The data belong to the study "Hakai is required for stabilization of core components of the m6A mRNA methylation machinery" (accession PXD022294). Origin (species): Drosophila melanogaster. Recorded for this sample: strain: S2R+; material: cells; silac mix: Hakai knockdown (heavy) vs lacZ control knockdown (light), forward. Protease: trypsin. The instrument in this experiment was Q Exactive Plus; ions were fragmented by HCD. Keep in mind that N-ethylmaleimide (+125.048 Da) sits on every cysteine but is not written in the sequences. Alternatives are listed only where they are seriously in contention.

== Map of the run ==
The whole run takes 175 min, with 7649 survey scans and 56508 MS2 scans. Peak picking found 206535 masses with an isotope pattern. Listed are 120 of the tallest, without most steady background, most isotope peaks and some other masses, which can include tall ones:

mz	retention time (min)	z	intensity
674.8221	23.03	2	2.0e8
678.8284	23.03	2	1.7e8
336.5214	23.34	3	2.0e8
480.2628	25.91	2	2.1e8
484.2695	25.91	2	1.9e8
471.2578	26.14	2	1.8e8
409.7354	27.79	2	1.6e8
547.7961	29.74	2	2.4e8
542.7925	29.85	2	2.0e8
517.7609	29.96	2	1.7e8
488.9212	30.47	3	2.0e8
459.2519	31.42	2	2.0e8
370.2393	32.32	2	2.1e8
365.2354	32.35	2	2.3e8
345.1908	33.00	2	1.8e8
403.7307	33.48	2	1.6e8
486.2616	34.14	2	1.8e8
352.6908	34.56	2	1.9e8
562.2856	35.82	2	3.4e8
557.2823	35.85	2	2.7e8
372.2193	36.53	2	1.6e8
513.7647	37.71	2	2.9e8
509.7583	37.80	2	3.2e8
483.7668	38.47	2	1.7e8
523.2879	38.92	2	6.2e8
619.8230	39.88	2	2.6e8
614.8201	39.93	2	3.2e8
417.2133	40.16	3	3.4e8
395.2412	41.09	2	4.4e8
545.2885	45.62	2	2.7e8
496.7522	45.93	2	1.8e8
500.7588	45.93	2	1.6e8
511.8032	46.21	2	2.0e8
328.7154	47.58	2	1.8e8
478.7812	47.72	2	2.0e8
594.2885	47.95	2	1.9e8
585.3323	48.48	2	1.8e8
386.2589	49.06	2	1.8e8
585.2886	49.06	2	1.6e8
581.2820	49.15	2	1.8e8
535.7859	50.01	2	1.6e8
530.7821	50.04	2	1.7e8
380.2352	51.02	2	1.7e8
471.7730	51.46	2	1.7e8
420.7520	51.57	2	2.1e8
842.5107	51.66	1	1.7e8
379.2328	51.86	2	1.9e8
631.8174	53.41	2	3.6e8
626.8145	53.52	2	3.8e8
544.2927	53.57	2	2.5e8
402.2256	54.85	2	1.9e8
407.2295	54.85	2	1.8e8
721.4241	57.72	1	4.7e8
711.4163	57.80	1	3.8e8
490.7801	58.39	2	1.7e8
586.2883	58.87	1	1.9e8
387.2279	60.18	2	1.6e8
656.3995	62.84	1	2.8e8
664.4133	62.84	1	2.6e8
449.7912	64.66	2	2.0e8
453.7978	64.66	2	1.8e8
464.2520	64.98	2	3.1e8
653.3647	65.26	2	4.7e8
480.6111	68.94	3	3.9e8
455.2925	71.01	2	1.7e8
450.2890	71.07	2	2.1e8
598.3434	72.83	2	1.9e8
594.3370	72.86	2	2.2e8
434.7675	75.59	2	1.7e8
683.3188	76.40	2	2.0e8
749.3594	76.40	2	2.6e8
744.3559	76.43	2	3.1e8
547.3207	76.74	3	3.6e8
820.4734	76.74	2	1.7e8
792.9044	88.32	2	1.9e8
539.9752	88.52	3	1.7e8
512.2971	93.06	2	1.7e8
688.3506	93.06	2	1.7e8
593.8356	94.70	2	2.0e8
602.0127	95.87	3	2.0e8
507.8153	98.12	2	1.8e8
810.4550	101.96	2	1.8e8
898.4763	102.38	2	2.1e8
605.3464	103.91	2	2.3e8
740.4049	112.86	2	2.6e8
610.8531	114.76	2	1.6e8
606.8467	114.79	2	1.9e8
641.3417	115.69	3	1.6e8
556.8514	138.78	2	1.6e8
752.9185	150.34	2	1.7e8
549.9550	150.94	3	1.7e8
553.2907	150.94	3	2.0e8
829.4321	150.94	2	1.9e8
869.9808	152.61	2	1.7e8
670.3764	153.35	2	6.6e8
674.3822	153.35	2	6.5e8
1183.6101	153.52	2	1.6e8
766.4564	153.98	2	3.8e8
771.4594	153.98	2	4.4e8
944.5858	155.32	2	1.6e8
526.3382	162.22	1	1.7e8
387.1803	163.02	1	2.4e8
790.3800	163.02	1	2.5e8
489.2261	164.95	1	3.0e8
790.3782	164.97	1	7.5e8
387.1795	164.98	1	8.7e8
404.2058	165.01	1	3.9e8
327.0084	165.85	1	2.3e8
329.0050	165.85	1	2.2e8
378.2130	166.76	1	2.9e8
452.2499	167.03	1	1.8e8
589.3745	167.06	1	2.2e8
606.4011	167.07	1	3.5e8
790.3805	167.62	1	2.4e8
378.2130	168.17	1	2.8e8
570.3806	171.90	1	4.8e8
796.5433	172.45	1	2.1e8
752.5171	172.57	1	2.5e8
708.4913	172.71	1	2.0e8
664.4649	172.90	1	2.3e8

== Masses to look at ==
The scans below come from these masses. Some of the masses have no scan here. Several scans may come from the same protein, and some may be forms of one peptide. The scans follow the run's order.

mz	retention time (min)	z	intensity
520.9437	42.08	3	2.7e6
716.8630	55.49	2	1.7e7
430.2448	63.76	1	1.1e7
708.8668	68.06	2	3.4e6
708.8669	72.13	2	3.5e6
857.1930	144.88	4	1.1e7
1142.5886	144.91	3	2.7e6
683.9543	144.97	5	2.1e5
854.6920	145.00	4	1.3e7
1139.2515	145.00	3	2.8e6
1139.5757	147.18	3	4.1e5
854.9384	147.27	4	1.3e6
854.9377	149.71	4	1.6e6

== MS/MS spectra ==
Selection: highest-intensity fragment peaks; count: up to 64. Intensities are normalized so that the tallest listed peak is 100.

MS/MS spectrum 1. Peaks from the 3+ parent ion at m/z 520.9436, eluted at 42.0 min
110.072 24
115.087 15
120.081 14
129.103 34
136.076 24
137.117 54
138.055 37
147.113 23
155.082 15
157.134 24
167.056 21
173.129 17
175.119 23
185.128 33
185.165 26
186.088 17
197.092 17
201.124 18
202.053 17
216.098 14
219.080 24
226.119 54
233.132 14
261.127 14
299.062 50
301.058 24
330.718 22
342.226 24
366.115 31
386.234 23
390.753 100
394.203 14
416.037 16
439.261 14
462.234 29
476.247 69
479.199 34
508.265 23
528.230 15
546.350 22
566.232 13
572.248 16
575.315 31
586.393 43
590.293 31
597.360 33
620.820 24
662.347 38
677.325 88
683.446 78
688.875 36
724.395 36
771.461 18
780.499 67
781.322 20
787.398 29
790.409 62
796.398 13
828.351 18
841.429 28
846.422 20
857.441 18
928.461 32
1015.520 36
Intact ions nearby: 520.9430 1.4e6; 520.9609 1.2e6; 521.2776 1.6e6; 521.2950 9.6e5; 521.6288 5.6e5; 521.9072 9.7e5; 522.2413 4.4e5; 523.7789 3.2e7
Candidate sequences:
1. AM(+15.99)M(+15.99)LSTNPPPITKK - 0.99
From: IGF-II mRNA-binding protein, isoform K (Imp, Q0KHU2)
Explained peaks: 147.113 -> y1 | 586.393 -> y5 | 683.446 -> y6 | 342.226 -> y6++ | 780.499 -> y7 | 390.753 -> y7++ | 219.080 -> b2 | 366.115 -> b3 | 479.199 -> b4 | 566.232 -> b5 | 781.322 -> b7 | 129.103 -> y1-H2O | 439.261 -> y8-NH3++ | 155.082 -> b2-CH4SO

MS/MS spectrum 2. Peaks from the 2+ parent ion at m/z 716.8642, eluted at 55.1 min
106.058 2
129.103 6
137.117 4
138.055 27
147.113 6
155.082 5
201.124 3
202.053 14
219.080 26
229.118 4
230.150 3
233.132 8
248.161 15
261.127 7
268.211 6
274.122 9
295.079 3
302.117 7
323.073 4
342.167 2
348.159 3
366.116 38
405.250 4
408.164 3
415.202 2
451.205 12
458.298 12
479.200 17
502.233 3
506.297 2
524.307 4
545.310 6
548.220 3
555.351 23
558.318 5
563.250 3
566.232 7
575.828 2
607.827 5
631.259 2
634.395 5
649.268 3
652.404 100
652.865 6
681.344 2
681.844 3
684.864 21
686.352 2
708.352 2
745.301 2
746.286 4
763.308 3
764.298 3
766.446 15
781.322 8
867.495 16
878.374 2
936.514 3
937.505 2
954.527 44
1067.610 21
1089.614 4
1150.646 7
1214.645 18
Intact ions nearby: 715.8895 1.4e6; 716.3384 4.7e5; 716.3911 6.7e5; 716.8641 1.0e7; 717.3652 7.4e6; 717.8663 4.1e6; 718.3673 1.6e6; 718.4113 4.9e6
Relative to scan 1, this peptide measures about 128.10 Da lighter. Shared peaks include scan 1's b2, b3, b4, b5, b7 and y1. Moved by the same mass: that scan's y5 to 458.298 (y4 here), y6 to 555.351 (y5 here), y7 to 652.404 (y6 here).
Candidate sequences:
1. AM(+15.99)M(+15.99)LSTNPPPITK - 0.99
From: IGF-II mRNA-binding protein, isoform K (Imp, Q0KHU2)
Explained peaks: 147.113 -> y1 | 248.161 -> y2 | 458.298 -> y4 | 555.351 -> y5 | 652.404 -> y6 | 766.446 -> y7 | 867.495 -> y8 | 954.527 -> y9 | 1067.610 -> y10 | 1214.645 -> y11 | 607.827 -> y11++ | 681.344 -> y12++ | 219.080 -> b2 | 366.116 -> b3 | 479.200 -> b4 | 566.232 -> b5 | 781.322 -> b7 | 878.374 -> b8 | 129.103 -> y1-H2O | 230.150 -> y2-H2O | 634.395 -> y6-H2O | 936.514 -> y9-H2O | 937.505 -> y9-NH3 | 1150.646 -> y11-CH4SO | 575.828 -> y11-CH4SO++ | 155.082 -> b2-CH4SO | 302.117 -> b3-CH4SO | 415.202 -> b4-CH4SO | 502.233 -> b5-CH4SO | 548.220 -> b5-H2O | 649.268 -> b6-H2O | 763.308 -> b7-H2O | 764.298 -> b7-NH3 | 451.205 -> a4 | 684.864 -> precursor-CH4SO++ | 708.352 -> precursor-NH3++ | 201.124 -> internal LS | 233.132 -> internal M(+15.99)L-CO | 261.127 -> internal M(+15.99)L | 295.079 -> internal M(+15.99)M(+15.99) | 348.159 -> internal M(+15.99)LS | 405.250 -> internal PPPI | 408.164 -> internal M(+15.99)M(+15.99)L | 506.297 -> internal PPPIT | 681.844 -> y12++ M+1

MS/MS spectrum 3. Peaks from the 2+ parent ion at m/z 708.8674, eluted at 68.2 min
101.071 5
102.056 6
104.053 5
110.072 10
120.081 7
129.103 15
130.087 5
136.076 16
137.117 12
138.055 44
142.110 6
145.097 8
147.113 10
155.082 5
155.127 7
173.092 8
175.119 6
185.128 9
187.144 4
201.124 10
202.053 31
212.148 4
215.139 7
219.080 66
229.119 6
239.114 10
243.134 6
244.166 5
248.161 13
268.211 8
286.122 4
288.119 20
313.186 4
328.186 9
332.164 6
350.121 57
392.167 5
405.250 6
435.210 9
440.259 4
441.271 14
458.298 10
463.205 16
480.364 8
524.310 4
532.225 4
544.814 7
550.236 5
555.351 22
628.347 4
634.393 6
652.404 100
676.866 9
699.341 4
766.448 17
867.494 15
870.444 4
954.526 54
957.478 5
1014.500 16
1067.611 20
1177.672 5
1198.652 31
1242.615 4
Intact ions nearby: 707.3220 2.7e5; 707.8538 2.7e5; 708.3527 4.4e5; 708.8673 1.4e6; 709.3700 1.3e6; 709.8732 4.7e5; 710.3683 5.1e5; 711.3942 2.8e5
Relative to scan 2, this peptide measures about 15.99 Da lighter. Shared peaks include scan 2's y2, y4, y5, y6, y7, y8, y9 and y10. Shifted by that mass: scan 2's b3 to 350.121, b4 to 463.205, b5 to 550.236, y11 to 1198.652.
Candidate sequences:
1. AM(+15.99)MLSTNPPPITK - 0.99
From: IGF-II mRNA-binding protein, isoform K (Imp, Q0KHU2)
Explained peaks: 147.113 -> y1 | 248.161 -> y2 | 458.298 -> y4 | 555.351 -> y5 | 652.404 -> y6 | 766.448 -> y7 | 867.494 -> y8 | 954.526 -> y9 | 1067.611 -> y10 | 1198.652 -> y11 | 219.080 -> b2 | 350.121 -> b3 | 463.205 -> b4 | 550.236 -> b5 | 129.103 -> y1-H2O | 130.087 -> y1-NH3 | 441.271 -> y4-NH3 | 634.393 -> y6-H2O | 155.082 -> b2-CH4SO | 286.122 -> b3-CH4SO | 532.225 -> b5-H2O | 435.210 -> a4 | 676.866 -> precursor-CH4SO++ | 187.144 -> internal IT-CO | 201.124 -> internal LS | 215.139 -> internal IT | 332.164 -> internal MLS | 392.167 -> internal M(+15.99)ML | 405.250 -> internal PPPI | 104.053 -> Imm-M

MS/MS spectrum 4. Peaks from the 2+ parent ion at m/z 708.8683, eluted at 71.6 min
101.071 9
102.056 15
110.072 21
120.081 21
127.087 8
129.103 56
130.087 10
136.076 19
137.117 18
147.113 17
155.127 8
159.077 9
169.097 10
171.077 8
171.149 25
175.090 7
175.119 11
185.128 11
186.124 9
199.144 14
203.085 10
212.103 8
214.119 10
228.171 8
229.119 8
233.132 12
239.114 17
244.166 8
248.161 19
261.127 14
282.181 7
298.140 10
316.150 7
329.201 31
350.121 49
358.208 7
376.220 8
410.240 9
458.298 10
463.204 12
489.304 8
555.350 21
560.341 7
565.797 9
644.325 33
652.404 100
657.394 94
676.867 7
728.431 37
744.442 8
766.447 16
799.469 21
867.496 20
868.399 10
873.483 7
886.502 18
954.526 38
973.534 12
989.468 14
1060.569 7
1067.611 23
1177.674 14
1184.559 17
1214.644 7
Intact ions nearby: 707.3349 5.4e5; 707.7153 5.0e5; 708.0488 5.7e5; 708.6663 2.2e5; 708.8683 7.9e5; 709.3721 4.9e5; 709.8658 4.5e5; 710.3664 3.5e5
The same precursor as scan 3, but 3 min later. A modification may sit on another residue here, which would move the fragments between the two sites. Recurring here: scan 3's y2, y4, y5, y6, y7, y8, y9 and y10.
Candidate sequences:
1. AMM(+15.99)LSTNPPPITK - 0.99
From: IGF-II mRNA-binding protein, isoform K (Imp, Q0KHU2)
Explained peaks: 147.113 -> y1 | 248.161 -> y2 | 458.298 -> y4 | 555.350 -> y5 | 652.404 -> y6 | 766.447 -> y7 | 867.496 -> y8 | 954.526 -> y9 | 1067.611 -> y10 | 1214.644 -> y11 | 203.085 -> b2 | 350.121 -> b3 | 463.204 -> b4 | 129.103 -> y1-H2O | 130.087 -> y1-NH3 | 175.090 -> a2 | 676.867 -> precursor-CH4SO++
Apparently also in the isolation window: VKVNGFVESTSSSAAPAIQTK, 3+, precursor 707.72. Ions: 228.171 -> b2 | 376.220 -> y3 | 489.304 -> y4 | 560.341 -> y5 | 657.394 -> y6 | 728.431 -> y7 | 744.442 -> b7 | 799.469 -> y8 | 873.483 -> b8 | 886.502 -> y9 | 973.534 -> y10 | 1060.569 -> y11

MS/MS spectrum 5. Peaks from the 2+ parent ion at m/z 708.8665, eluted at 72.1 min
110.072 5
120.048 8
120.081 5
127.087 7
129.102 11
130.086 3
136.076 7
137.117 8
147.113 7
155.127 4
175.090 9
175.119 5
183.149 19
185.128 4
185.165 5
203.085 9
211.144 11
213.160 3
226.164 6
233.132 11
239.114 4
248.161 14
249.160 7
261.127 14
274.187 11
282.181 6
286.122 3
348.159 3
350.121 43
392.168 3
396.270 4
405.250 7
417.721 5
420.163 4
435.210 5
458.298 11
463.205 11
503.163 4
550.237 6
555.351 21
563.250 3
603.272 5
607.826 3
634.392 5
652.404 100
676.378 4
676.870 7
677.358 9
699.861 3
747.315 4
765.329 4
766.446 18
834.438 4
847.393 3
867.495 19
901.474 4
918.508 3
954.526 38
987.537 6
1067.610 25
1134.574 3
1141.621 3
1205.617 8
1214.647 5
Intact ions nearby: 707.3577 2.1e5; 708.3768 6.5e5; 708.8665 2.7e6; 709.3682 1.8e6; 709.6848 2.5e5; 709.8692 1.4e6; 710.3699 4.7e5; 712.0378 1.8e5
Same precursor as scan 3, but 4 min later. A modification may sit on another residue here, which would move the fragments between the two sites. Shared peaks include scan 3's y2, y4, y5, y6, y7, y8, y9 and y10.
Candidate sequences:
1. AMM(+15.99)LSTNPPPITK - 0.99
From: IGF-II mRNA-binding protein, isoform K (Imp, Q0KHU2)
Explained peaks: 147.113 -> y1 | 248.161 -> y2 | 458.298 -> y4 | 555.351 -> y5 | 652.404 -> y6 | 766.446 -> y7 | 867.495 -> y8 | 954.526 -> y9 | 1067.610 -> y10 | 1214.647 -> y11 | 607.826 -> y11++ | 203.085 -> b2 | 350.121 -> b3 | 463.205 -> b4 | 550.237 -> b5 | 765.329 -> b7 | 129.102 -> y1-H2O | 130.086 -> y1-NH3 | 634.392 -> y6-H2O | 286.122 -> b3-CH4SO | 747.315 -> b7-H2O | 175.090 -> a2 | 435.210 -> a4 | 676.870 -> precursor-CH4SO++ | 699.861 -> precursor-H2O++ | 183.149 -> internal PI-CO | 211.144 -> internal PI | 233.132 -> internal M(+15.99)L-CO | 261.127 -> internal M(+15.99)L | 348.159 -> internal M(+15.99)LS | 392.168 -> internal MM(+15.99)L | 405.250 -> internal PPPI

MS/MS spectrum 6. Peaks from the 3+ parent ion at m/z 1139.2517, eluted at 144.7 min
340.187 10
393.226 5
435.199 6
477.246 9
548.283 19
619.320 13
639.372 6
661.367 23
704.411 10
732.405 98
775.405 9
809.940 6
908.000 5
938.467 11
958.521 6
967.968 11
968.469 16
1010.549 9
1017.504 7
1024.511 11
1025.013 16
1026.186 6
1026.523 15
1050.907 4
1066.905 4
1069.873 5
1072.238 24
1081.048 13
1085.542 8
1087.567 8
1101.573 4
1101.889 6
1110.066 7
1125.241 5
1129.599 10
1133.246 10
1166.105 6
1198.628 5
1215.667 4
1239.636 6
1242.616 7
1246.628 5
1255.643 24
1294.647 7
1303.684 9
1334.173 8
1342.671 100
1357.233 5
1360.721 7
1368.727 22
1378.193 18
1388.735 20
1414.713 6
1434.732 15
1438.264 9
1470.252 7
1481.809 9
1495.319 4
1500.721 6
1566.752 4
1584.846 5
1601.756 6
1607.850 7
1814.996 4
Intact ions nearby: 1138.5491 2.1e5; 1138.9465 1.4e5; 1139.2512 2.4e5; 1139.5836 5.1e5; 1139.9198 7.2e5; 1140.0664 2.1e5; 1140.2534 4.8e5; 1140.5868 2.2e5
Candidate sequences:
1. LPEHALAPPSGGDEETPVHIIGLFYSVQSAQR - 0.99
From: IGF-II mRNA-binding protein, isoform K (Imp, Q0KHU2)
Explained peaks: 775.405 -> y7 | 938.467 -> y8 | 1085.542 -> y9 | 1198.628 -> y10 | 1255.643 -> y11 | 1368.727 -> y12 | 1481.809 -> y13 | 809.940 -> y14++ | 1814.996 -> y16 | 908.000 -> y16++ | 958.521 -> y17++ | 1087.567 -> y19++ | 1342.671 -> y25++ | 1378.193 -> y26++ | 1434.732 -> y27++ | 1470.252 -> y28++ | 1026.186 -> y29+++ | 340.187 -> b3 | 477.246 -> b4 | 548.283 -> b5 | 661.367 -> b6 | 732.405 -> b7 | 1242.616 -> b13 | 1601.756 -> b16 | 967.968 -> b19++ | 1024.511 -> b20++ | 1081.048 -> b21++ | 1166.105 -> b23++ | 1239.636 -> b24++ | 619.320 -> y11-H2O++ | 704.411 -> a7 | 1133.246 -> precursor-H2O+++ | 393.226 -> internal HALA | 435.199 -> internal PEHA | 968.469 -> b19++ M+1 | 1025.013 -> b20++ M+1 | 1026.523 -> y29+++ M+1

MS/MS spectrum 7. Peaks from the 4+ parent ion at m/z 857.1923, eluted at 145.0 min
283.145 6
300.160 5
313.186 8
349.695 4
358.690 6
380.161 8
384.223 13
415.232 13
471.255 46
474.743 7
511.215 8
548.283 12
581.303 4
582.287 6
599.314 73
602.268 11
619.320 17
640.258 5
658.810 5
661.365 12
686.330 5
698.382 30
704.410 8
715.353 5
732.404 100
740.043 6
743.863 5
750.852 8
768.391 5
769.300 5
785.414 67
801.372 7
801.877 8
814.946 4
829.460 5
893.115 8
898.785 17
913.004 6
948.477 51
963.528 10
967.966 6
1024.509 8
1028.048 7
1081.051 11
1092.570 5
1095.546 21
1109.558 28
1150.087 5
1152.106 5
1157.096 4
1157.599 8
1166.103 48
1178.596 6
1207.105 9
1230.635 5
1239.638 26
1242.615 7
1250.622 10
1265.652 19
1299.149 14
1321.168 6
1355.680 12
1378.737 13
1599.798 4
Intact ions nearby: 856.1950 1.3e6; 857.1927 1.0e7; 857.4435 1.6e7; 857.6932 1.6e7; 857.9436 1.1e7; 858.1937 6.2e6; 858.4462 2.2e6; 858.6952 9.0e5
Compared with scan 6, the neutral mass is about 10.01 Da heavier. Shared peaks include that scan's b6, b7, b13, b19++, b20++, b21++, b23++ and b24++. Shifted by that mass: that scan's y7 to 785.414, y8 to 948.477, y9 to 1095.546, y11 to 1265.652, y12 to 1378.737.
Candidate sequences:
1. LPEHALAPPSGGDEETPVHIIGLFYSVQSAQR(+10.01) - 0.99
From: IGF-II mRNA-binding protein, isoform K (Imp, Q0KHU2)
Explained peaks: 313.186 -> y2 | 384.223 -> y3 | 471.255 -> y4 | 599.314 -> y5 | 300.160 -> y5++ | 698.382 -> y6 | 349.695 -> y6++ | 785.414 -> y7 | 948.477 -> y8 | 474.743 -> y8++ | 1095.546 -> y9 | 1265.652 -> y11 | 1378.737 -> y12 | 814.946 -> y14++ | 913.004 -> y16++ | 963.528 -> y17++ | 1028.048 -> y18++ | 1092.570 -> y19++ | 1150.087 -> y20++ | 1178.596 -> y21++ | 1207.105 -> y22++ | 1250.622 -> y23++ | 1299.149 -> y24++ | 898.785 -> y25+++ | 548.283 -> b5 | 661.365 -> b6 | 732.404 -> b7 | 829.460 -> b8 | 415.232 -> b8++ | 1242.615 -> b13 | 686.330 -> b14++ | 750.852 -> b15++ | 801.372 -> b16++ | 967.966 -> b19++ | 1024.509 -> b20++ | 1081.051 -> b21++ | 1109.558 -> b22++ | 740.043 -> b22+++ | 1166.103 -> b23++ | 1239.638 -> b24++ | 1321.168 -> b25++ | 581.303 -> y5-H2O | 582.287 -> y5-NH3 | 768.391 -> y7-NH3 | 1599.798 -> y30-NH3++ | 1157.096 -> b23-H2O++ | 1230.635 -> b24-H2O++ | 1355.680 -> b26-H2O++ | 704.410 -> a7 | 511.215 -> internal PPSGGD | 619.320 -> internal PEHALA | 801.877 -> b16++ M+1 | 1157.599 -> b23-H2O++ M+1

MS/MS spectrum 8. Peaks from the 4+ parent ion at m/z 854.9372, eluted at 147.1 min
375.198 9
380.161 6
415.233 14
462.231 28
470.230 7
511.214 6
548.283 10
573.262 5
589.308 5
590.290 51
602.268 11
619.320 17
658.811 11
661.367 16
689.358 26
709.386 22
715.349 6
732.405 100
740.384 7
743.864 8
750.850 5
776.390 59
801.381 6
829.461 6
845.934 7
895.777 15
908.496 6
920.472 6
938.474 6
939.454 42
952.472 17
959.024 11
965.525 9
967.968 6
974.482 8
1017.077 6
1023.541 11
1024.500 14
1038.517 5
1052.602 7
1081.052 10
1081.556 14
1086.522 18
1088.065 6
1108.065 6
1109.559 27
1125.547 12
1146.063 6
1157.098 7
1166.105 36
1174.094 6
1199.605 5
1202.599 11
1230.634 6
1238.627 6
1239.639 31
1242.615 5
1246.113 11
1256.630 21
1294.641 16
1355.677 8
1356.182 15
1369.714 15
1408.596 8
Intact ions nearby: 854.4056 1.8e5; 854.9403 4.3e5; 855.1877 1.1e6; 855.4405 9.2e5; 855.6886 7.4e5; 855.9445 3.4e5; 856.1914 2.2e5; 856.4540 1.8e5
Against scan 6, the neutral mass is about 0.99 Da heavier. Recurring here: scan 6's b6, b7, b13, b19++, b20++, b21++, b23++ and b24++. Shifted by that mass: scan 6's y7 to 776.390, y8 to 939.454, y9 to 1086.522, y10 to 1199.605, y11 to 1256.630.
Candidate sequences:
1. LPEHALAPPSGGDEETPVHIIGLFYSVQSAQ(+0.98)R - 0.95
From: IGF-II mRNA-binding protein, isoform K (Imp, Q0KHU2)
Explained peaks: 375.198 -> y3 | 462.231 -> y4 | 590.290 -> y5 | 689.358 -> y6 | 776.390 -> y7 | 939.454 -> y8 | 470.230 -> y8++ | 1086.522 -> y9 | 1199.605 -> y10 | 1256.630 -> y11 | 1369.714 -> y12 | 908.496 -> y16++ | 959.024 -> y17++ | 1023.541 -> y18++ | 1088.065 -> y19++ | 1174.094 -> y21++ | 1202.599 -> y22++ | 1246.113 -> y23++ | 1294.641 -> y24++ | 895.777 -> y25+++ | 548.283 -> b5 | 661.367 -> b6 | 732.405 -> b7 | 829.461 -> b8 | 415.233 -> b8++ | 1242.615 -> b13 | 750.850 -> b15++ | 801.381 -> b16++ | 967.968 -> b19++ | 1024.500 -> b20++ | 1081.052 -> b21++ | 1109.559 -> b22++ | 1166.105 -> b23++ | 1239.639 -> b24++ | 1038.517 -> b30+++ | 573.262 -> y5-NH3 | 1238.627 -> y11-H2O | 1157.098 -> b23-H2O++ | 1230.634 -> b24-H2O++ | 1355.677 -> b26-H2O++ | 511.214 -> internal PPSGGD | 619.320 -> internal PEHALA | 1081.556 -> b21++ M+1 | 1356.182 -> b26-H2O++ M+1

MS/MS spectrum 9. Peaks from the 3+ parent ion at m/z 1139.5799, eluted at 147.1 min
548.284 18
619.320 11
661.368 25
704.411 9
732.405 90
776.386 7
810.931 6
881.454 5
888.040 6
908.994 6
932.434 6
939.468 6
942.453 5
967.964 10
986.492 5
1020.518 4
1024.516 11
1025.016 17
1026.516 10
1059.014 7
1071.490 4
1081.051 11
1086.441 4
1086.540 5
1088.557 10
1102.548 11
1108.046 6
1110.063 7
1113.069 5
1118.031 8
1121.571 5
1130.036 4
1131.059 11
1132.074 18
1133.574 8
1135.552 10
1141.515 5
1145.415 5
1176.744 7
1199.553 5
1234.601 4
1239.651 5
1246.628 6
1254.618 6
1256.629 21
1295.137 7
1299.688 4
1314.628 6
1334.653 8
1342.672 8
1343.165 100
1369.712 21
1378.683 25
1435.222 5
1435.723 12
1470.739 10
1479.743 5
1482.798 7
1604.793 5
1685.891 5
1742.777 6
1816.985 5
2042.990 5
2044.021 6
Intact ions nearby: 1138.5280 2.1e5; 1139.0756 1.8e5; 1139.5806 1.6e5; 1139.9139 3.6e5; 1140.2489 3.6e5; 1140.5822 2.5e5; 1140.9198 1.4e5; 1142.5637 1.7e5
Candidate sequences:
1. LPEHALAPPSGGDEETPVHIIGLFYSVQ(+0.98)SAQR - 0.45
2. LPEHALAPPSGGDEETPVHIIGLFYSVQSAQ(+0.98)R - 0.40
From: IGF-II mRNA-binding protein, isoform K (Imp, Q0KHU2)
Explained peaks for the first candidate: 776.386 -> y7 | 1256.629 -> y11 | 1369.712 -> y12 | 1482.798 -> y13 | 1343.165 -> y25++ | 1378.683 -> y26++ | 1435.222 -> y27++ | 1470.739 -> y28++ | 1026.516 -> y29+++ | 548.284 -> b5 | 661.368 -> b6 | 732.405 -> b7 | 967.964 -> b19++ | 1024.516 -> b20++ | 1081.051 -> b21++ | 1334.653 -> y25-NH3++ | 704.411 -> a7 | 1133.574 -> precursor-H2O+++ | 619.320 -> internal PEHALA | 1025.016 -> b20++ M+1 | 1435.723 -> y27++ M+1

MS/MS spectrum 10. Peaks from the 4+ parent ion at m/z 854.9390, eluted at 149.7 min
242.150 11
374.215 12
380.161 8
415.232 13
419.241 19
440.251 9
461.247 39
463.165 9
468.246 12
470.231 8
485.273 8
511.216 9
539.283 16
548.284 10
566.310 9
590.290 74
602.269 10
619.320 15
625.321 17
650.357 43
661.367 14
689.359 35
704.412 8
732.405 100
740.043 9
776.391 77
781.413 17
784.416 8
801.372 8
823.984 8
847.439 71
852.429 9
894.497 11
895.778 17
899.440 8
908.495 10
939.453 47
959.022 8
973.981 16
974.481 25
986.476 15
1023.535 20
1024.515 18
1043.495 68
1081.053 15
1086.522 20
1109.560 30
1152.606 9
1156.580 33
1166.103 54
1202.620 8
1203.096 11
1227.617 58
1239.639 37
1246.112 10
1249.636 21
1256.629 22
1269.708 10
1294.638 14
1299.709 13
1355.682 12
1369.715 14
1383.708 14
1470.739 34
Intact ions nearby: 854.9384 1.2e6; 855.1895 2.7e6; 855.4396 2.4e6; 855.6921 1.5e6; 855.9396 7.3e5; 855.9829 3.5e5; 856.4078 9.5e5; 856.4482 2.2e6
The same precursor as scan 8, but 3 min later. A modification may sit on another residue here, which would move the fragments between the two sites. Recurring here: that scan's y11, y12, y16++, y17++, y18++, y23++, y24++ and y25+++.
Candidate sequences:
1. LPEHALAPPSGGDEETPVHIIGLFYSVQ(+0.98)SAQR - 0.99
From: IGF-II mRNA-binding protein, isoform K (Imp, Q0KHU2)
Explained peaks: 374.215 -> y3 | 461.247 -> y4 | 590.290 -> y5 | 689.359 -> y6 | 776.391 -> y7 | 939.453 -> y8 | 470.231 -> y8++ | 1086.522 -> y9 | 1256.629 -> y11 | 1369.715 -> y12 | 908.495 -> y16++ | 959.022 -> y17++ | 1023.535 -> y18++ | 1246.112 -> y23++ | 1294.638 -> y24++ | 895.778 -> y25+++ | 1470.739 -> y28++ | 548.284 -> b5 | 661.367 -> b6 | 732.405 -> b7 | 415.232 -> b8++ | 801.372 -> b16++ | 899.440 -> b18++ | 1024.515 -> b20++ | 1081.053 -> b21++ | 1109.560 -> b22++ | 740.043 -> b22+++ | 1166.103 -> b23++ | 1239.639 -> b24++ | 1355.682 -> b26-H2O++ | 704.412 -> a7 | 511.216 -> internal PPSGGD | 619.320 -> internal PEHALA

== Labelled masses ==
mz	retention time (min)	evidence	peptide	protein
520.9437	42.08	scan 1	AM(+15.99)M(+15.99)LSTNPPPITKK	Imp
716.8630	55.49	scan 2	AM(+15.99)M(+15.99)LSTNPPPITK	Imp
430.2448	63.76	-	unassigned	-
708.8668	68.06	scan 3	AM(+15.99)MLSTNPPPITK	Imp
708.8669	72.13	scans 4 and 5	AMM(+15.99)LSTNPPPITK	Imp
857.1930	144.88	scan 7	LPEHALAPPSGGDEETPVHIIGLFYSVQSAQR(+10.01)	Imp
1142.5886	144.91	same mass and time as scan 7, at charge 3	LPEHALAPPSGGDEETPVHIIGLFYSVQSAQR(+10.01)	Imp
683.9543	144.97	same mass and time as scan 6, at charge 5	LPEHALAPPSGGDEETPVHIIGLFYSVQSAQR	Imp
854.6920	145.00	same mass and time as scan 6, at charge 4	LPEHALAPPSGGDEETPVHIIGLFYSVQSAQR	Imp
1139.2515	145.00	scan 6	LPEHALAPPSGGDEETPVHIIGLFYSVQSAQR	Imp
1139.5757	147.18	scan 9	LPEHALAPPSGGDEETPVHIIGLFYSVQ(+0.98)SAQR (site uncertain)	Imp
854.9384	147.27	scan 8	LPEHALAPPSGGDEETPVHIIGLFYSVQSAQ(+0.98)R	Imp
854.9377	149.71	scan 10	LPEHALAPPSGGDEETPVHIIGLFYSVQ(+0.98)SAQR	Imp

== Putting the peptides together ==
- Scans 1, 2, 3, 4, 5, 6, 7, 8, 9 and 10: 3 peptides of IGF-II mRNA-binding protein, isoform K (Imp, Q0KHU2). These scans cover residues 482-513 and 517-530 of its 631 residues.